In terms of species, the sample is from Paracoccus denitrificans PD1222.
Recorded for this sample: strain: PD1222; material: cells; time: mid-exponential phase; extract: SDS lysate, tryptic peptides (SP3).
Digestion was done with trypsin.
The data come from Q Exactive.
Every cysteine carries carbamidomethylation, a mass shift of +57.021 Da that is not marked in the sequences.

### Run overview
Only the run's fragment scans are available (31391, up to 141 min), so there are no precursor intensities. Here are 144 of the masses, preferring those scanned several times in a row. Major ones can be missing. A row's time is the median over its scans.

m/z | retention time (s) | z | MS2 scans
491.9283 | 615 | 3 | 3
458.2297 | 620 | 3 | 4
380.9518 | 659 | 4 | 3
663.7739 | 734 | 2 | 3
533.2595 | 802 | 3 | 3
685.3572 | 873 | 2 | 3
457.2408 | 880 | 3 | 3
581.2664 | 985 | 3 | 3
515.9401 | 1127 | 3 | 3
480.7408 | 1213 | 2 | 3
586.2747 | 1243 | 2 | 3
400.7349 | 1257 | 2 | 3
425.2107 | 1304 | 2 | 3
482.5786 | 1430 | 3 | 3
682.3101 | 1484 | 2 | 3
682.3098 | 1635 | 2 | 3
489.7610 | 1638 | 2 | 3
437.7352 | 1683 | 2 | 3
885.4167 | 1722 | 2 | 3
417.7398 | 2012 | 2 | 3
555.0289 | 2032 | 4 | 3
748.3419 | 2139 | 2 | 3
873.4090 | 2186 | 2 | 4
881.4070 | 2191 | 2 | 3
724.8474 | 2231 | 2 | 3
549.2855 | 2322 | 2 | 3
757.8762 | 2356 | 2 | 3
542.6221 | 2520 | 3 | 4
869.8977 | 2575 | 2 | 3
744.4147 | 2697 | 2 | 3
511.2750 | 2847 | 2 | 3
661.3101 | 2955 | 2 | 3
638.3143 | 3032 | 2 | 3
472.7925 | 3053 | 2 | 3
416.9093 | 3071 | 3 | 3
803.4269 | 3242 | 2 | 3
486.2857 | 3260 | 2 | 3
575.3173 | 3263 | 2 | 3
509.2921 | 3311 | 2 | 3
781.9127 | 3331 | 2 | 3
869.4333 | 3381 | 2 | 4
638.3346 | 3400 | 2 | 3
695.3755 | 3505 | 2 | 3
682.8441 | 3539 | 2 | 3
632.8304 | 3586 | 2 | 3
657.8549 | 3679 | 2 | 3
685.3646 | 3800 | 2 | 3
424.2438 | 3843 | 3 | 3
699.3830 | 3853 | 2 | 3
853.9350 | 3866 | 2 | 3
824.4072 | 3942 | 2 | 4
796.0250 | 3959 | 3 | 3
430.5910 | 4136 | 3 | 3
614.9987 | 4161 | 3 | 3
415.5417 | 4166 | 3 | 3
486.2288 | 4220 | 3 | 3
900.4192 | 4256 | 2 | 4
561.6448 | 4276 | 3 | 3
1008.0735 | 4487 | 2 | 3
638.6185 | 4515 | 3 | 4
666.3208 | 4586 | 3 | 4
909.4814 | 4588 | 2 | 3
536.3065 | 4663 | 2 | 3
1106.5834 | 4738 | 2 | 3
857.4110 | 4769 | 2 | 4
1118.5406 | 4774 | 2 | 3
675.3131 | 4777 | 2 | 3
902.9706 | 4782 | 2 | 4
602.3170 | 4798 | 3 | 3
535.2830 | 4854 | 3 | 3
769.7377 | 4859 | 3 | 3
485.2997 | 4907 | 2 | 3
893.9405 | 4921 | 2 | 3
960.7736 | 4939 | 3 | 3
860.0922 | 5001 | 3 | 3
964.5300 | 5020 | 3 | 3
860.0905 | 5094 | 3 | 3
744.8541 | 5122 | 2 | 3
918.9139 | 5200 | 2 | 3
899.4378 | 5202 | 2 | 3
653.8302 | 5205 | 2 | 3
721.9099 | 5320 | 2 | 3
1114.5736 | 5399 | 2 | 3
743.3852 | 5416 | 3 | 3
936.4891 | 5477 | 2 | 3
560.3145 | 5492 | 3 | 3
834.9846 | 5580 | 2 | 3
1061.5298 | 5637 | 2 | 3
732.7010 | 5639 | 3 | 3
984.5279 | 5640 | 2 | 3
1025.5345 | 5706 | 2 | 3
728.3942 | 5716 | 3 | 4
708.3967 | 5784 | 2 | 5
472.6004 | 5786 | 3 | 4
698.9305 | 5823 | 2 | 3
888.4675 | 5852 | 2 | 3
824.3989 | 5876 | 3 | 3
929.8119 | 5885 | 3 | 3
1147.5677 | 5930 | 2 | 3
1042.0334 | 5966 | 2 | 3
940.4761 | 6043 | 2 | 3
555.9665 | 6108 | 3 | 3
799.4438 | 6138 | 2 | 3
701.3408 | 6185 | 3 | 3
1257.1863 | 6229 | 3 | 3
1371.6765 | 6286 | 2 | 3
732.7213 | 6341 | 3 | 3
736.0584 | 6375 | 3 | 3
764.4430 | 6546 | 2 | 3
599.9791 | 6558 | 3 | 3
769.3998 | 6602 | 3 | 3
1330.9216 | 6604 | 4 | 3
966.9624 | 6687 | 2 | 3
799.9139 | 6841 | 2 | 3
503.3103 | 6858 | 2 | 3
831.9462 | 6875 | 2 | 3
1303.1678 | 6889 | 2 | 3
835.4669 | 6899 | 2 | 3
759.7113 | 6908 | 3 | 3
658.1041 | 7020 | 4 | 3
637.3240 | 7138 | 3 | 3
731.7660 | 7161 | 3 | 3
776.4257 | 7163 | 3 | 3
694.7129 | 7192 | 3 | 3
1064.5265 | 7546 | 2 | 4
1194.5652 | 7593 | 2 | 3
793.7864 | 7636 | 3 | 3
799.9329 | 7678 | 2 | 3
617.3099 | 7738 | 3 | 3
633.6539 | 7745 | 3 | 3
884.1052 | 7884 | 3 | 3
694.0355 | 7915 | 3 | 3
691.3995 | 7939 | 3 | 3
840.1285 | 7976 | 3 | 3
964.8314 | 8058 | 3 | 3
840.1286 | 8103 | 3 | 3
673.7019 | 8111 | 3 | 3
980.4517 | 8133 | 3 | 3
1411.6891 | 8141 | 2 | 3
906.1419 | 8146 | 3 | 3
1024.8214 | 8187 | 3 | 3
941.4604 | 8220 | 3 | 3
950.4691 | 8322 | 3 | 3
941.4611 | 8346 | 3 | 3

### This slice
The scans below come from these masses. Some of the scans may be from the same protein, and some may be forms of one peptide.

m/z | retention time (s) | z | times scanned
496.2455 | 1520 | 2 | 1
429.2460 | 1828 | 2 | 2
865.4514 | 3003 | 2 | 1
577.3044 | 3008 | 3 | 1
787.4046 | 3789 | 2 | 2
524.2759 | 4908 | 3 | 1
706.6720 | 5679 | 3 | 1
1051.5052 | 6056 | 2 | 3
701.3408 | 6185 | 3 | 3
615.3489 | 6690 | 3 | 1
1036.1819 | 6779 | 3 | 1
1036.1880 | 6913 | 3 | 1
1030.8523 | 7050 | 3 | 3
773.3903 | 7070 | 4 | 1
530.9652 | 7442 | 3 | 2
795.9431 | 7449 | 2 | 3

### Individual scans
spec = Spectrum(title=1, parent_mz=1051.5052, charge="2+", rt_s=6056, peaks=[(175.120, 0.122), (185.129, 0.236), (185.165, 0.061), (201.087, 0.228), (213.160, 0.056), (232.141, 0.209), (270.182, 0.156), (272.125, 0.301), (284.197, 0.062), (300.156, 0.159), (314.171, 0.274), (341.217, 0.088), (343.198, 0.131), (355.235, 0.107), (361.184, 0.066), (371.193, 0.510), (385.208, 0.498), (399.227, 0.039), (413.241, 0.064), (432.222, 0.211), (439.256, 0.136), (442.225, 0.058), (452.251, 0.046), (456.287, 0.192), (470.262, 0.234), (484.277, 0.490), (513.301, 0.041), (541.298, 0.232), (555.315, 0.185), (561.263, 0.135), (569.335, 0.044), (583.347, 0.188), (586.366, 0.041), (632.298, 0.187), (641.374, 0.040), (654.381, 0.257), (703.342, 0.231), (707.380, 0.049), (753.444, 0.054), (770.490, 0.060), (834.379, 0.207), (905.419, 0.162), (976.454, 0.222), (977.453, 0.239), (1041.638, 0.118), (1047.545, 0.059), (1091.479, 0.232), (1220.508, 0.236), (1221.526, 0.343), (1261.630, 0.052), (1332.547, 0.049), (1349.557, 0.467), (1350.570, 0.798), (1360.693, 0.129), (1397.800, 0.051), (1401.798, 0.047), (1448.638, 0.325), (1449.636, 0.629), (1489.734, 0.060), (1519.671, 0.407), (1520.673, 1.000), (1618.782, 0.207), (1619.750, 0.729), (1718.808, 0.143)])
Best candidate: IAEAVVAVEEDAAMAAEAEGR
Reliability: very high
Ions assigned:
175.12	y1
232.14	y2
361.18	y3
432.22	y4
561.26	y5
632.30	y6
703.34	y7
834.38	y8
905.42	y9
976.45	y10
1091.48	y11
1220.51	y12
1349.56	y13
1448.64	y14
1519.67	y15
185.13	b2
314.17	b3
385.21	b4
484.28	b5
583.35	b6
654.38	b7
753.44	b8
1332.55	y13-NH3
201.09	AE internal
270.18	AVV internal
272.13	AEA internal
300.16	EAV internal
341.22	AVVA internal
371.19	AEAV internal
399.23	EAVV internal
977.45	y10 13C

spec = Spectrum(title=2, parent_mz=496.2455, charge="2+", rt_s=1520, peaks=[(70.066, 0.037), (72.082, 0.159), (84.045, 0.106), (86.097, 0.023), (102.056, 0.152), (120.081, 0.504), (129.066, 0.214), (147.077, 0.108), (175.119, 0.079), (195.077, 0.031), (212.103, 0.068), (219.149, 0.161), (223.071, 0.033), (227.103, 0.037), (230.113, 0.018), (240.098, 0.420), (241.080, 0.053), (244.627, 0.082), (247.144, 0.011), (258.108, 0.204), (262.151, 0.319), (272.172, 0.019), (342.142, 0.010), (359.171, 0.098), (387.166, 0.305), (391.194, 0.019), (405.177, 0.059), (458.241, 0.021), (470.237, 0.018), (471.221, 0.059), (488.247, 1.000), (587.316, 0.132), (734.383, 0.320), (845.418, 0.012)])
Best candidate: EQFVPESR
Reliability: very high
Ions assigned:
175.12	y1
262.15	y2
391.19	y3
488.25	y4
244.63	y4^2
587.32	y5
734.38	y6
258.11	b2
405.18	b3
470.24	y4-H2O
471.22	y4-NH3
845.42	y7-NH3
240.10	b2-H2O
241.08	b2-NH3
387.17	b3-H2O
102.06	a1
230.11	a2
219.15	FV-CO internal
227.10	PE internal
247.14	FV internal
70.07	imm P
72.08	imm V
84.05	imm E-H2O
120.08	imm F

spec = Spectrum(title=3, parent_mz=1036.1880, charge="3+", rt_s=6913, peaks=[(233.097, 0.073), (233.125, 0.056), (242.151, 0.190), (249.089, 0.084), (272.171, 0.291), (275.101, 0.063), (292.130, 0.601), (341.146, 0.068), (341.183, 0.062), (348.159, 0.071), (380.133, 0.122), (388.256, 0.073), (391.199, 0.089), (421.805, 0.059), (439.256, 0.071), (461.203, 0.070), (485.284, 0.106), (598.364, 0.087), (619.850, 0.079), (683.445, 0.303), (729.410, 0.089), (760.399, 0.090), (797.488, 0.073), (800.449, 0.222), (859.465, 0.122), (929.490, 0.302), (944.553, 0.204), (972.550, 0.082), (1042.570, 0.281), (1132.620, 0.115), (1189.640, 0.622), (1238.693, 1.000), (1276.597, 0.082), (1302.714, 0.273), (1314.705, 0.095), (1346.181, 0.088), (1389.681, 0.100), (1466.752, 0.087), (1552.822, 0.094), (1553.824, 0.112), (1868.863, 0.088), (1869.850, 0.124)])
Best candidate: TMM[Oxidation]VDTQVRPNEVTSYPVIEAMLNVPR
Reliability: low
Also possible: TM[Oxidation]MVDTQVRPNEVTSYPVIEAMLNVPR [low]
These differ only in where the modification sits.
Ions assigned (first sequence):
272.17	y2
485.28	y4
598.36	y5
729.41	y6
800.45	y7
929.49	y8
1042.57	y9
1238.69	y11
619.85	y11^2
233.10	b2
380.13	b3
1868.86	b16
341.15	PNE internal
348.16	SYP internal
439.26	PVIE internal
Probably co-isolated: YQVESYLGGMFNPVVQLK (2+, m/z 1036.53): b2 292.13, y3 388.26, b3 391.20, y6 683.45, y7 797.49, y8 944.55, y10 1132.62, y11 1189.64, y14 1552.82

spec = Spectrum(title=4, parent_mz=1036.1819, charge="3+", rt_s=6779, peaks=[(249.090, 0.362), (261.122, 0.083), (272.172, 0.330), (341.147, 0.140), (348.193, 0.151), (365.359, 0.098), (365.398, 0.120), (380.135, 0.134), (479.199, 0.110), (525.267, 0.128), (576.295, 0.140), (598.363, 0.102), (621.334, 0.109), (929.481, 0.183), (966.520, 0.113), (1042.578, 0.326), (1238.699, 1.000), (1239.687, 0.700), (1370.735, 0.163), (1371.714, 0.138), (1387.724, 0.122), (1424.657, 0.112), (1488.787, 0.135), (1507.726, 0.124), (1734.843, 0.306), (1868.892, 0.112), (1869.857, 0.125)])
Best candidate: TM[Oxidation]MVDTQVRPNEVTSYPVIEAMLNVPR
Reliability: high
Ions assigned:
272.17	y2
598.36	y5
929.48	y8
1042.58	y9
1238.70	y11
1488.79	y13
249.09	b2
380.14	b3
479.20	b4
261.12	YP internal
341.15	PNE internal

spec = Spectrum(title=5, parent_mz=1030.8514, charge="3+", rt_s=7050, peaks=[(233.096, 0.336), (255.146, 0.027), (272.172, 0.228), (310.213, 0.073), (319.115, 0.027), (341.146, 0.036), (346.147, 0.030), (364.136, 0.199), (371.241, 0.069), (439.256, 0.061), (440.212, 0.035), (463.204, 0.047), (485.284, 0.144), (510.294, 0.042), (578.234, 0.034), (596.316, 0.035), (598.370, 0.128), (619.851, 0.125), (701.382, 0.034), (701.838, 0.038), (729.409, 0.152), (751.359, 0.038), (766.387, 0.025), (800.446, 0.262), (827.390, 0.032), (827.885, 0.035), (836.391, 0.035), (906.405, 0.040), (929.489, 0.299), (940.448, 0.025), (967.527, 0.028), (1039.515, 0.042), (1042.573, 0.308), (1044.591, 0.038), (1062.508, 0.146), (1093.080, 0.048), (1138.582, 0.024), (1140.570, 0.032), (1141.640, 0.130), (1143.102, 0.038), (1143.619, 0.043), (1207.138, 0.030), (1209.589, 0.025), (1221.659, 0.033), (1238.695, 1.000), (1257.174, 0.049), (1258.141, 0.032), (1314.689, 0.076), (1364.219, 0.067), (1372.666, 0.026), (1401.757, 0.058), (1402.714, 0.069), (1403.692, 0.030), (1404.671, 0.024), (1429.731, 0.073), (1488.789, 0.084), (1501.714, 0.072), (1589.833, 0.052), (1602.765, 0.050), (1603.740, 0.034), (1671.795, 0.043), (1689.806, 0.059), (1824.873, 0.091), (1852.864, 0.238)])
Compared with scan 4, the neutral mass is about 15.99 Da lighter. The peaks in common include that scan's y2, y5, y8, y9, y11 and y13. Shifted by that mass: that scan's b2 to 233.10, b3 to 364.14, b4 to 463.20.
Best candidate: TMMVDTQVRPNEVTSYPVIEAMLNVPR
Reliability: very high
Ions assigned:
272.17	y2
371.24	y3
485.28	y4
598.37	y5
729.41	y6
800.45	y7
929.49	y8
1042.57	y9
1141.64	y10
1238.70	y11
619.85	y11^2
1401.76	y12
701.38	y12^2
1488.79	y13
1589.83	y14
1093.08	y19^2
1257.17	y22^2
1314.69	y23^2
1364.22	y24^2
1429.73	y25^2
233.10	b2
364.14	b3
463.20	b4
578.23	b5
906.41	b8
1062.51	b9
1501.71	b13
751.36	b13^2
1602.77	b14
1689.81	b15
1852.86	b16
255.15	y2-NH3
1221.66	y11-NH3
1671.80	b15-H2O
836.39	b15-H2O^2
1824.87	a16
310.21	PVI internal
341.15	PNE internal
439.26	PVIE internal
440.21	PNEV internal
510.29	PVIEA internal

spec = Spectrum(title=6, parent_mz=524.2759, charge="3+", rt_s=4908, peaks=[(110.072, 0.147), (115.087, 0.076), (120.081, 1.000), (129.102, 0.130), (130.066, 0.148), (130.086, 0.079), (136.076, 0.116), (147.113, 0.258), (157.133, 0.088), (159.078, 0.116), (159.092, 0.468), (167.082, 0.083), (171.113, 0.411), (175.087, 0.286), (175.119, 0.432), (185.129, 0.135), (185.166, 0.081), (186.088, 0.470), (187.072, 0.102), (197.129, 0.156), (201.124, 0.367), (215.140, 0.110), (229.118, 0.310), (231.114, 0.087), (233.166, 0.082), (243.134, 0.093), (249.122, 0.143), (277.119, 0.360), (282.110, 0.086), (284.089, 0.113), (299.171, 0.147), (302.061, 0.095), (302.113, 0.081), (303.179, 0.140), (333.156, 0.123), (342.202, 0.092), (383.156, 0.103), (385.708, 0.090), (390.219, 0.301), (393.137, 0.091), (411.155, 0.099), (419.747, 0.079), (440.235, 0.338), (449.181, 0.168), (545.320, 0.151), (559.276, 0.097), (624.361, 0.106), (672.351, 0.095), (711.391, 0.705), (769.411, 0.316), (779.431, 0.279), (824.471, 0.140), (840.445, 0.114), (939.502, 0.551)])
Best candidate: IGQFWDLSALHQR
Reliability: very high
Ions assigned:
175.12	y1
303.18	y2
440.24	y3
624.36	y5
711.39	y6
824.47	y7
939.50	y8
171.11	b2
299.17	b3
157.13	AL-CO internal
159.08	SA internal
185.13	AL internal
186.09	GQ internal
201.12	LS internal
229.12	DL internal
302.11	WD internal
333.16	GQF internal
449.18	FWD internal
110.07	imm H
120.08	imm F
159.09	imm W

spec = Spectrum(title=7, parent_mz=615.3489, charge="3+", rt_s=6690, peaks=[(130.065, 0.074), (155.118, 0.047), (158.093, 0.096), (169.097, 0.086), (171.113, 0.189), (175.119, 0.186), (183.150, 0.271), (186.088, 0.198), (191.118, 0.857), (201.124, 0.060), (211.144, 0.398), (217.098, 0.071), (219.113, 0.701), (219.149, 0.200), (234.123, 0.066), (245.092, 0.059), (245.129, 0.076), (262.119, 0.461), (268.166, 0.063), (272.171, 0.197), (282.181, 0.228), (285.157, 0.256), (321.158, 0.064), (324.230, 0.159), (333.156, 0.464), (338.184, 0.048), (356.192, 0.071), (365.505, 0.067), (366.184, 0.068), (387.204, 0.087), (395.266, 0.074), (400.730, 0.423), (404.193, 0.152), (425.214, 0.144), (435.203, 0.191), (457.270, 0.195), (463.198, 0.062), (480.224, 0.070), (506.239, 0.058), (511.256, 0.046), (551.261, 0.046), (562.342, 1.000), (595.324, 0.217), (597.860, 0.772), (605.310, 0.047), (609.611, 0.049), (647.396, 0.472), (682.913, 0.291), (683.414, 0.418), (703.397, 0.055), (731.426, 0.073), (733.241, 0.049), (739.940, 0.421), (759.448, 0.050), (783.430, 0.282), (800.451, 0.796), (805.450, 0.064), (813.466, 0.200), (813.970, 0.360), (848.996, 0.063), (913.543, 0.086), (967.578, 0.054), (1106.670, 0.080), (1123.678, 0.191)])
Best candidate: FAFNAVAPLLPGFARPR
Reliability: very high
Ions assigned:
175.12	y1
272.17	y2
703.40	y6
800.45	y7
400.73	y7^2
913.54	y8
457.27	y8^2
1123.68	y10
562.34	y10^2
597.86	y11^2
647.40	y12^2
682.91	y13^2
739.94	y14^2
813.47	y15^2
849.00	y16^2
219.11	b2
366.18	b3
480.22	b4
551.26	b5
158.09	y1-NH3
783.43	y7-NH3
731.43	y14-NH3^2
463.20	b4-NH3
191.12	a2
338.18	a3
169.10	AP internal
171.11	AV internal
183.15	PL-CO internal
186.09	NA internal
211.14	PL internal
234.12	FN-CO internal
262.12	FN internal
268.17	VAP internal
282.18	APL internal
285.16	NAV internal
324.23	PLL internal
333.16	AFN internal
356.19	NAVA internal
395.27	APLL internal
404.19	AFNA internal
683.41	y13^2 13C
813.97	y15^2 13C

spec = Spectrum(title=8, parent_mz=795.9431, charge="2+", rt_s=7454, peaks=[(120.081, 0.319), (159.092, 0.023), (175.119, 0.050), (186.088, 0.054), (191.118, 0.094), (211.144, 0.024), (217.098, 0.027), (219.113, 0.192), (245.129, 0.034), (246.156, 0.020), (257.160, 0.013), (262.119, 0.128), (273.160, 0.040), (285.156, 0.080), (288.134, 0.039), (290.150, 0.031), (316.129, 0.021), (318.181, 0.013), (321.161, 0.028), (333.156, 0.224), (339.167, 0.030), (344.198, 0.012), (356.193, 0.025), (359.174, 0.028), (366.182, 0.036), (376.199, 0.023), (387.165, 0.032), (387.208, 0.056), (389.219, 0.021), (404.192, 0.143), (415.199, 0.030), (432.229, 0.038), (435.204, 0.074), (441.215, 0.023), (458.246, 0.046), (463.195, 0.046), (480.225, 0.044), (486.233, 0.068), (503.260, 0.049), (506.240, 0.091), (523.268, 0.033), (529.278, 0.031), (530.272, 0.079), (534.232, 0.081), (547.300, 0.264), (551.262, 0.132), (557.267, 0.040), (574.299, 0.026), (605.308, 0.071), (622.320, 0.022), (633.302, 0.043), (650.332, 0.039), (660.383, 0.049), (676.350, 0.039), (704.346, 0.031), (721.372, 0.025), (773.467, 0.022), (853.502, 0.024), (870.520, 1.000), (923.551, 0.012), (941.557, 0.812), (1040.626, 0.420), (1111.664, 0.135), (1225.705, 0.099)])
Relative to scan 7, this peptide measures about 253.15 Da lighter. Recurring here: that scan's b2, b3, b4, b5 and y1. Moved by the same mass: scan 7's y7 to 547.30 (y5 here), y8 to 660.38 (y6 here), y10 to 870.52 (y8 here).
Best candidate: FAFNAVAPLLPGFAR
Reliability: very high
Ions assigned:
175.12	y1
246.16	y2
547.30	y5
660.38	y6
773.47	y7
870.52	y8
941.56	y9
1040.63	y10
1111.66	y11
1225.71	y12
219.11	b2
366.18	b3
480.23	b4
551.26	b5
650.33	b6
721.37	b7
376.20	y3-NH3
530.27	y5-NH3
853.50	y8-NH3
463.20	b4-NH3
534.23	b5-NH3
633.30	b6-NH3
704.35	b7-NH3
191.12	a2
523.27	a5
186.09	NA internal
211.14	PL internal
262.12	FN internal
285.16	NAV internal
333.16	AFN internal
356.19	NAVA internal
404.19	AFNA internal
120.08	imm F

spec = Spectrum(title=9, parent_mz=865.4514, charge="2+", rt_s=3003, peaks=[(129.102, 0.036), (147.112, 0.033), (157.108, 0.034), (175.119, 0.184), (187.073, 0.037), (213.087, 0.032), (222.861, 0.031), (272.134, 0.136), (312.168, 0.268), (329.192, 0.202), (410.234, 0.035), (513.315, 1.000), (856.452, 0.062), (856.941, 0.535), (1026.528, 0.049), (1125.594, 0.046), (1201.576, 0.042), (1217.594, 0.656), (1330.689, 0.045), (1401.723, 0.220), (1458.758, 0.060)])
Best candidate: RDVAYVGNNIDLAPGR
Reliability: high
Ions assigned:
175.12	y1
329.19	y3
513.32	y5
1026.53	y10
1125.59	y11
1458.76	y14
272.13	b2
1217.59	b11
1330.69	b12
1401.72	b13
157.11	y1-H2O
312.17	y3-NH3
856.45	parent-H2O^2
856.94	parent-NH3^2

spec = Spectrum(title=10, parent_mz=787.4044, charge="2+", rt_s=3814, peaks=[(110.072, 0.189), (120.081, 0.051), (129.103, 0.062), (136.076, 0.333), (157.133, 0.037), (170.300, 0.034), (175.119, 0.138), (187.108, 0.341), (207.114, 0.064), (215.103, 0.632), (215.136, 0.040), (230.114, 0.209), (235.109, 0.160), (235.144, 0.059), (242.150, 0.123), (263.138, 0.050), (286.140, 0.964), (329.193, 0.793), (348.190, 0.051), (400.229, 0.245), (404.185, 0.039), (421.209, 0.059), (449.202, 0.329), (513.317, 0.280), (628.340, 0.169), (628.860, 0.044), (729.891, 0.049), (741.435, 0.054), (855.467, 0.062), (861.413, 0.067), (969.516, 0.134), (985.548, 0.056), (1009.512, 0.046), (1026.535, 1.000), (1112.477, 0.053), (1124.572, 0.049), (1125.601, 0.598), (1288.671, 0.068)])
Relative to scan 9, this peptide measures about 156.09 Da lighter. The peaks in common include that scan's y1, y3, y5, y10 and y11.
Best candidate: DVAYVGNNIDLAPGR
Reliability: very high
Ions assigned:
175.12	y1
329.19	y3
400.23	y4
513.32	y5
628.34	y6
741.44	y7
855.47	y8
969.52	y9
1026.54	y10
1125.60	y11
1288.67	y12
729.89	y14^2
215.10	b2
286.14	b3
449.20	b4
1009.51	y10-NH3
187.11	a2
421.21	a4
207.11	AY-CO internal
235.11	AY internal
235.14	YV-CO internal
263.14	YV internal
136.08	imm Y

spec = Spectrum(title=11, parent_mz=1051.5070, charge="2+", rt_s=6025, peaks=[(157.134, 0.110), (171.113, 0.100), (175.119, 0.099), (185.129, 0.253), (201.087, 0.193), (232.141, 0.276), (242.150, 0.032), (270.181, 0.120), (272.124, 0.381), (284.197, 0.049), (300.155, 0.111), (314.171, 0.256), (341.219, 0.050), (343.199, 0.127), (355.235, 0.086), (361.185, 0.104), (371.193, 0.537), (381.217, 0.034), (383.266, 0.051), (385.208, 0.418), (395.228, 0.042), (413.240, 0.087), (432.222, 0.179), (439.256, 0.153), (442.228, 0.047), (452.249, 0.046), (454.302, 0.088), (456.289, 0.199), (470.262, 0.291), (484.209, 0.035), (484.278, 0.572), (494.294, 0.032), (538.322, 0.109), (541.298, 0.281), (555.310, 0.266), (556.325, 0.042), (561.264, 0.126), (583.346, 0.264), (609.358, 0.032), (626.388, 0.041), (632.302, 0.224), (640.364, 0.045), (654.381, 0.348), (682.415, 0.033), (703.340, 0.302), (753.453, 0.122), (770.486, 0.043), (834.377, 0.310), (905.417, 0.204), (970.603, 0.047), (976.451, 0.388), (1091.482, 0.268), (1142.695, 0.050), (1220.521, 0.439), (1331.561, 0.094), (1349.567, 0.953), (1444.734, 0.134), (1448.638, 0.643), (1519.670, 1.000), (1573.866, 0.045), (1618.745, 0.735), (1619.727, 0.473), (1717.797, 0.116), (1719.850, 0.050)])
The same precursor as scan 1. Shared peaks include that scan's y8, y9, y10, y11, y12, y13, y14 and y15.
Best candidate: IAEAVVAVEEDAAMAAEAEGR
Reliability: very high
Ions assigned:
175.12	y1
232.14	y2
361.19	y3
432.22	y4
561.26	y5
632.30	y6
703.34	y7
834.38	y8
905.42	y9
976.45	y10
1091.48	y11
1220.52	y12
1349.57	y13
1448.64	y14
1519.67	y15
1618.75	y16
1717.80	y17
185.13	b2
314.17	b3
385.21	b4
484.28	b5
583.35	b6
654.38	b7
753.45	b8
1331.56	y13-H2O
157.13	a2
626.39	a7
171.11	AV internal
201.09	AE internal
270.18	AVV internal
272.12	AEA internal
300.16	EAV internal
341.22	AVVA internal
371.19	AEAV internal

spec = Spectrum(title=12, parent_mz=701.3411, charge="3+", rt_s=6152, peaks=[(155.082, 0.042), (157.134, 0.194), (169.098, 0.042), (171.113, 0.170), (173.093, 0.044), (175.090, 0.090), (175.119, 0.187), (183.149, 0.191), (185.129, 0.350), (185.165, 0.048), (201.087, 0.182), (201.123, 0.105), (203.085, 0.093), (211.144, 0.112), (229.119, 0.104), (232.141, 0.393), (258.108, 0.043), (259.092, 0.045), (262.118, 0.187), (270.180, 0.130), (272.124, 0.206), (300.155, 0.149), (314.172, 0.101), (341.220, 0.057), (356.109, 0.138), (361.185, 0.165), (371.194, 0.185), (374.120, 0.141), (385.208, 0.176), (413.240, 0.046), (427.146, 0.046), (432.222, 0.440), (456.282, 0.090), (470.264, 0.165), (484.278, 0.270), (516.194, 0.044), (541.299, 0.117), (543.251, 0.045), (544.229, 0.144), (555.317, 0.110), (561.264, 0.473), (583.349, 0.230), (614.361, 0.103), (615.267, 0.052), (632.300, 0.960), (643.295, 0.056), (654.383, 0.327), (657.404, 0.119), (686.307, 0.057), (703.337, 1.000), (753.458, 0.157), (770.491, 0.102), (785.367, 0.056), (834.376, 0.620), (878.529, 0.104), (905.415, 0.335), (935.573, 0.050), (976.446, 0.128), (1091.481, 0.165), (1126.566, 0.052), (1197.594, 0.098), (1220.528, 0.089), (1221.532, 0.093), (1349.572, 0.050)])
Same neutral mass as scan 11, at another charge, but 2 min later. Shared peaks include that scan's y6, y7, y8, y9, y10, y11, y12 and y13.
Best candidate: IAEAVVAVEEDAAMAAEAEGR
Reliability: very high
Ions assigned:
175.12	y1
232.14	y2
361.19	y3
432.22	y4
561.26	y5
632.30	y6
703.34	y7
834.38	y8
905.42	y9
976.45	y10
1091.48	y11
1220.53	y12
1349.57	y13
185.13	b2
314.17	b3
385.21	b4
484.28	b5
583.35	b6
654.38	b7
753.46	b8
1126.57	b11
1197.59	b12
543.25	y5-H2O
615.27	y6-NH3
686.31	y7-NH3
157.13	a2
456.28	a5
171.11	AV internal
173.09	AE-CO internal
175.09	AM-CO internal
201.09	AE internal
201.12	VE-CO internal
203.09	AM internal
229.12	VE internal
258.11	DAA internal
259.09	EE internal
270.18	AVV internal
272.12	AEA internal
300.16	EAV internal
341.22	AVVA internal
356.11	EED-H2O internal
371.19	AEAV internal
374.12	EED internal
1221.53	y12 13C

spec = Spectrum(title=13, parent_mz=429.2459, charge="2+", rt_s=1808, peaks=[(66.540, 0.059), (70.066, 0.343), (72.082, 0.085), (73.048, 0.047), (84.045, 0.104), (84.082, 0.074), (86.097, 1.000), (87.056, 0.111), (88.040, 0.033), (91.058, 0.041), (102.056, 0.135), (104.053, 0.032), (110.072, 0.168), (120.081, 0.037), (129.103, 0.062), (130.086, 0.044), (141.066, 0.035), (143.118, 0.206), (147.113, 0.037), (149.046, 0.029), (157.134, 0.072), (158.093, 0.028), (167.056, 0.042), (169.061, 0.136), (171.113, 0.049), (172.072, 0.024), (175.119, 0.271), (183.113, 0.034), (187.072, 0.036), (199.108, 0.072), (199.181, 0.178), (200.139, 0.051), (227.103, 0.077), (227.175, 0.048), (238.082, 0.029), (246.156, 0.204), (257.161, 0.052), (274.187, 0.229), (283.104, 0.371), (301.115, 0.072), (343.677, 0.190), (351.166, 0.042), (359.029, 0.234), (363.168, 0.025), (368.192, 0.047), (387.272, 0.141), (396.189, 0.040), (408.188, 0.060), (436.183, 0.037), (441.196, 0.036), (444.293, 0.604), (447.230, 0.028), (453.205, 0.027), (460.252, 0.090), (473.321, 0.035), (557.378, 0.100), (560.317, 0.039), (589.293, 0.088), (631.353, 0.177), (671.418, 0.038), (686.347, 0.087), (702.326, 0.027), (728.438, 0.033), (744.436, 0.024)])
Best candidate: EGNLGIVR
Reliability: very high
Ions assigned:
175.12	y1
274.19	y2
387.27	y3
444.29	y4
557.38	y5
671.42	y6
728.44	y7
187.07	b2
301.12	b3
158.09	y1-NH3
257.16	y2-NH3
169.06	b2-H2O
283.10	b3-H2O
396.19	b4-H2O
453.21	b5-H2O
102.06	a1
143.12	LG-CO internal
171.11	LG internal
172.07	GN internal
72.08	imm V
84.05	imm E-H2O
86.10	imm L/I
87.06	imm N

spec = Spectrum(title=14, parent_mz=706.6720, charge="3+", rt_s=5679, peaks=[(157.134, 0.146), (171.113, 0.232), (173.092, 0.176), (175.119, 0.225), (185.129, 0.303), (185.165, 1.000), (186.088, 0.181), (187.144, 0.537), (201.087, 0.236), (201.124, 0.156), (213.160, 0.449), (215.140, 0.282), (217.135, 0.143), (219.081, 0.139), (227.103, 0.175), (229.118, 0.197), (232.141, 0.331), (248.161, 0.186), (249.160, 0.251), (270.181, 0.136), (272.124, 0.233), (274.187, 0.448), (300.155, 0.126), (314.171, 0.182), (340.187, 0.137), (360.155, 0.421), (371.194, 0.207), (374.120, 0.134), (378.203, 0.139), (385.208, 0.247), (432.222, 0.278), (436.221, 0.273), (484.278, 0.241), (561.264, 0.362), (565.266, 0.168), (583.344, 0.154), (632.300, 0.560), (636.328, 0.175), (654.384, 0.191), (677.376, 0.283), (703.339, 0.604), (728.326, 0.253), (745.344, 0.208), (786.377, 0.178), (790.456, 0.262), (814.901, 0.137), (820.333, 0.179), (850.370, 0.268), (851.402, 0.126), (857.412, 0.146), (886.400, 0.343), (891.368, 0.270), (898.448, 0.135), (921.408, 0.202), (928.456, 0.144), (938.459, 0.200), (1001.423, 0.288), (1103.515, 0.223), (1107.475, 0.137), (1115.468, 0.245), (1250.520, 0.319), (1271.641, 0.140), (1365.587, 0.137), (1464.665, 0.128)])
Compared with scan 12, the neutral mass is about 15.99 Da heavier. The peaks in common include scan 12's b6, b7, y1, y2, y4, y5, y6 and y7. Moved by the same mass: that scan's y8 to 850.37, y9 to 921.41, y11 to 1107.48.
Best candidate: IAEAVVAVEEDAAM[Oxidation]AAEAEGR
Reliability: very high
Ions assigned:
175.12	y1
232.14	y2
432.22	y4
561.26	y5
632.30	y6
703.34	y7
850.37	y8
921.41	y9
1107.48	y11
185.13	b2
314.17	b3
385.21	b4
484.28	b5
583.34	b6
654.38	b7
786.38	y8-CH4SO
857.41	y9-CH4SO
928.46	y10-CH4SO
157.13	a2
270.18	AVV internal
272.12	AEA internal
300.16	EAV internal
371.19	AEAV internal
374.12	EED internal

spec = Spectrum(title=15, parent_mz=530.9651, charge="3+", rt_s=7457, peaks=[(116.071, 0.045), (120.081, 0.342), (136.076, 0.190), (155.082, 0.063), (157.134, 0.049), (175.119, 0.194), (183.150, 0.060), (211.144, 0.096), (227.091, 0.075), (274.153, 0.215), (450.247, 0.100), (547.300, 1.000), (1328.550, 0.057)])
Relative to scan 7, this peptide measures about 253.15 Da lighter. Shared peaks include scan 7's y1. Moved by the same mass, divided by the ion's charge: that scan's y6 to 450.25 (y4 here), y7 to 547.30 (y5 here), y7^2 to 274.15 (y5^2 here).
Best candidate: FAFNAVAPLLPGFAR
Reliability: low
Ions assigned:
175.12	y1
450.25	y4
547.30	y5
274.15	y5^2
155.08	PG internal
183.15	PL-CO internal
211.14	PL internal
120.08	imm F

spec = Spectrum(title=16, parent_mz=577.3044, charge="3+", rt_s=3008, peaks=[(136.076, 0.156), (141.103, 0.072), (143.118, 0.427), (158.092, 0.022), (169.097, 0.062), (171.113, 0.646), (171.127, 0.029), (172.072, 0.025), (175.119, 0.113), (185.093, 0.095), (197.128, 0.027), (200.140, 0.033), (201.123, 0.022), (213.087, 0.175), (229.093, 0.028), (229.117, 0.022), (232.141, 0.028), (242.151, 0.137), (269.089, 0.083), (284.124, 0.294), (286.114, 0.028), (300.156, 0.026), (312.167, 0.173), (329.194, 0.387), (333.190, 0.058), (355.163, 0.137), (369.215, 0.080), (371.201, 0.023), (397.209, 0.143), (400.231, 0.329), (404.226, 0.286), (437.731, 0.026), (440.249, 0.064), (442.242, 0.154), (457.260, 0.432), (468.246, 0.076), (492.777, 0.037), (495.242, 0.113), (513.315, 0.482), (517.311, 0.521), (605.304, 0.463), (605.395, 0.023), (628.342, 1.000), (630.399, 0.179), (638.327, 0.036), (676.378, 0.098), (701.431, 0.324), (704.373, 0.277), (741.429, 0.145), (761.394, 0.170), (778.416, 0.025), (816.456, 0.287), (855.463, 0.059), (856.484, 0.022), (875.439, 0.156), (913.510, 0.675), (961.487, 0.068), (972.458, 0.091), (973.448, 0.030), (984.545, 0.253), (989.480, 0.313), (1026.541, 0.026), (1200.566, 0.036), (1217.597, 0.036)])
The same neutral mass as scan 9, in a different charge state and at about the same time. Shared peaks include scan 9's b11, y1, y3, y5 and y10.
Best candidate: RDVAYVGNNIDLAPGR
Reliability: very high
Ions assigned:
175.12	y1
232.14	y2
329.19	y3
400.23	y4
513.32	y5
628.34	y6
741.43	y7
855.46	y8
1026.54	y10
371.20	b3
442.24	b4
605.30	b5
704.37	b6
761.39	b7
875.44	b8
989.48	b9
495.24	b9^2
1217.60	b11
158.09	y1-NH3
312.17	y3-NH3
972.46	b9-NH3
1200.57	b11-NH3
676.38	a6
961.49	a9
141.10	AP-CO internal
169.10	AP internal
172.07	GN internal
201.12	ID-CO internal
229.09	NN internal
229.12	ID internal
286.11	GNN internal
300.16	DLA internal
397.21	DLAP internal
136.08	imm Y
Probably co-isolated: AVAPDAIIATGR (2+, m/z 577.83): b2 171.11, b3 242.15, y3 333.19, y4 404.23, y5 517.31, y7 701.43, y8 816.46, y9 913.51, y10 984.55

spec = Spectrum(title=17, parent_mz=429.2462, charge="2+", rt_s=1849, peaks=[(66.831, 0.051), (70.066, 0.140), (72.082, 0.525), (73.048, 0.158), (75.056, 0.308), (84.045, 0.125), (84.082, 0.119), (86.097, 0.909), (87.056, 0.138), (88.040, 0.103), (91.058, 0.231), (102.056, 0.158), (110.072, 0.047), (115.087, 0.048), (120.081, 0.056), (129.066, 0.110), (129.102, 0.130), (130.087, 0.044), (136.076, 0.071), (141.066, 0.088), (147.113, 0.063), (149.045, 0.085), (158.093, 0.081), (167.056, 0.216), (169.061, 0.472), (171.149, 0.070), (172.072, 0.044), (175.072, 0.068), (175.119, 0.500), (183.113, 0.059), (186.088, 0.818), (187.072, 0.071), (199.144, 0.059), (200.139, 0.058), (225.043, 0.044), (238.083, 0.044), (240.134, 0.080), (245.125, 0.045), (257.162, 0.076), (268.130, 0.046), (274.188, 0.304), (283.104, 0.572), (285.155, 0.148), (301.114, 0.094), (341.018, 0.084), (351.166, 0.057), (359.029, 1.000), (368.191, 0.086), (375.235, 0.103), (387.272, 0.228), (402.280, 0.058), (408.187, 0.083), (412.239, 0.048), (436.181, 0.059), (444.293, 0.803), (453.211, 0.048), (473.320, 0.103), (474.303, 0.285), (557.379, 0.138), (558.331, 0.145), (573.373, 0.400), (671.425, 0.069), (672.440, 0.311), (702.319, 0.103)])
The same precursor as scan 13. Shared peaks include that scan's b2, b3, y1, y2, y3, y4, y5 and y6.
Best candidate: EGNLGIVR
Reliability: very high
Ions assigned:
175.12	y1
274.19	y2
387.27	y3
444.29	y4
557.38	y5
671.43	y6
187.07	b2
301.11	b3
158.09	y1-NH3
257.16	y2-NH3
169.06	b2-H2O
283.10	b3-H2O
453.21	b5-H2O
102.06	a1
172.07	GN internal
72.08	imm V
84.05	imm E-H2O
86.10	imm L/I
87.06	imm N
Probably co-isolated: GQVVVLSR (2+, m/z 429.26): b2 186.09, b3 285.16, y3 375.24, y4 474.30, y5 573.37, y6 672.44

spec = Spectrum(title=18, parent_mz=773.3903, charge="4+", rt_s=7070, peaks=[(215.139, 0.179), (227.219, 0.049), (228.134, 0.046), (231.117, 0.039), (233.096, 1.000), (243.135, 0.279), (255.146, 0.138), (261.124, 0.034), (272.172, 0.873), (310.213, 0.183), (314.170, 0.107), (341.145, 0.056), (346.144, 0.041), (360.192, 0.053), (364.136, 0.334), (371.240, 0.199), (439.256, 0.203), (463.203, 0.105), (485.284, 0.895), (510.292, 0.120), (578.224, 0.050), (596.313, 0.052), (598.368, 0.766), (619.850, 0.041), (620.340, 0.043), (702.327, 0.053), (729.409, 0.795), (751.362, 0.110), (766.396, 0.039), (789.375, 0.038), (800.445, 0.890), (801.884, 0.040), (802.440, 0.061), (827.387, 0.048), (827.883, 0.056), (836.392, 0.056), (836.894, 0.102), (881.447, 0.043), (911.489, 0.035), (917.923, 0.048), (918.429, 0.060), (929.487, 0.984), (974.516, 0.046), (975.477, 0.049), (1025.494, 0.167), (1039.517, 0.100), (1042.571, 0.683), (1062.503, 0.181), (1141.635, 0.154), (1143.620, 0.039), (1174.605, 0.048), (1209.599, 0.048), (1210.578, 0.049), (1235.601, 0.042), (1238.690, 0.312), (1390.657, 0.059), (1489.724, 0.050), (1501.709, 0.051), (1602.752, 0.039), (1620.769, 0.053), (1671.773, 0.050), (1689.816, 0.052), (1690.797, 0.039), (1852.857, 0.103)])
The same neutral mass as scan 5, at another charge and at about the same time. Recurring here: scan 5's y5, y6, y7, y8, y9, y10, y11 and y11^2.
Best candidate: TMMVDTQVRPNEVTSYPVIEAMLNVPR
Reliability: very high
Ions assigned:
272.17	y2
371.24	y3
485.28	y4
598.37	y5
729.41	y6
800.45	y7
929.49	y8
1042.57	y9
1141.64	y10
1238.69	y11
619.85	y11^2
233.10	b2
364.14	b3
463.20	b4
578.22	b5
1062.50	b9
1501.71	b13
751.36	b13^2
1602.75	b14
801.88	b14^2
1852.86	b16
255.15	y2-NH3
1671.77	b15-H2O
836.39	b15-H2O^2
836.89	b15-NH3^2
917.92	b16-H2O^2
918.43	b16-NH3^2
215.14	IE-CO internal
228.13	QV internal
231.12	MV internal
243.14	IE internal
261.12	YP internal
310.21	PVI internal
314.17	IEA internal
341.15	PNE internal
346.14	MVD internal
360.19	YPV internal
439.26	PVIE internal
510.29	PVIEA internal

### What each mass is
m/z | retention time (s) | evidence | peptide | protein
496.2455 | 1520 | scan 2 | EQFVPESR | Protein-L-isoaspartate O-methyltransferase (A1B5L6)
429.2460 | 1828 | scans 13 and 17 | EGNLGIVR | Protein-L-isoaspartate O-methyltransferase (A1B5L6)
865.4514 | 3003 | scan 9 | RDVAYVGNNIDLAPGR | Protein-L-isoaspartate O-methyltransferase (A1B5L6)
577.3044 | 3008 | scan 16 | RDVAYVGNNIDLAPGR | Protein-L-isoaspartate O-methyltransferase (A1B5L6)
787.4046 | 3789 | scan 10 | DVAYVGNNIDLAPGR | Protein-L-isoaspartate O-methyltransferase (A1B5L6)
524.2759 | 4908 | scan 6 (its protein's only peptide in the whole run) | IGQFWDLSALHQR | Transcriptional regulator, ArsR family (A1BBH9) (rests on one peptide)
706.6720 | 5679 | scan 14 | IAEAVVAVEEDAAM[Oxidation]AAEAEGR | Protein-L-isoaspartate O-methyltransferase (A1B5L6)
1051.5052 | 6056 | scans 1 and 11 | IAEAVVAVEEDAAMAAEAEGR | Protein-L-isoaspartate O-methyltransferase (A1B5L6)
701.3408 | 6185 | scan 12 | IAEAVVAVEEDAAMAAEAEGR | Protein-L-isoaspartate O-methyltransferase (A1B5L6)
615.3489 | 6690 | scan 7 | FAFNAVAPLLPGFARPR | Protein-L-isoaspartate O-methyltransferase (A1B5L6)
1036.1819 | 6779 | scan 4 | TM[Oxidation]MVDTQVRPNEVTSYPVIEAMLNVPR | Protein-L-isoaspartate O-methyltransferase (A1B5L6)
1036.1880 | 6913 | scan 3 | TMM[Oxidation]VDTQVRPNEVTSYPVIEAMLNVPR (site uncertain) | Protein-L-isoaspartate O-methyltransferase (A1B5L6)
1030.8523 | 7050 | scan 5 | TMMVDTQVRPNEVTSYPVIEAMLNVPR | Protein-L-isoaspartate O-methyltransferase (A1B5L6)
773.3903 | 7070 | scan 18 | TMMVDTQVRPNEVTSYPVIEAMLNVPR | Protein-L-isoaspartate O-methyltransferase (A1B5L6)
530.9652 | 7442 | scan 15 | FAFNAVAPLLPGFAR (uncertain) | Protein-L-isoaspartate O-methyltransferase (A1B5L6), if the peptide is right
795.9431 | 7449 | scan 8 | FAFNAVAPLLPGFAR | Protein-L-isoaspartate O-methyltransferase (A1B5L6)

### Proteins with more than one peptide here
- Scans 1, 2, 3, 4, 5, 7, 8, 9, 10, 11, 12, 13, 14, 16, 17 and 18: 8 peptides of Protein-L-isoaspartate O-methyltransferase (Pden_2726, A1B5L6). These scans cover residues 9-59, 99-119, 177-184 and 197-213 of its 217 residues. Scan 15 may belong here too.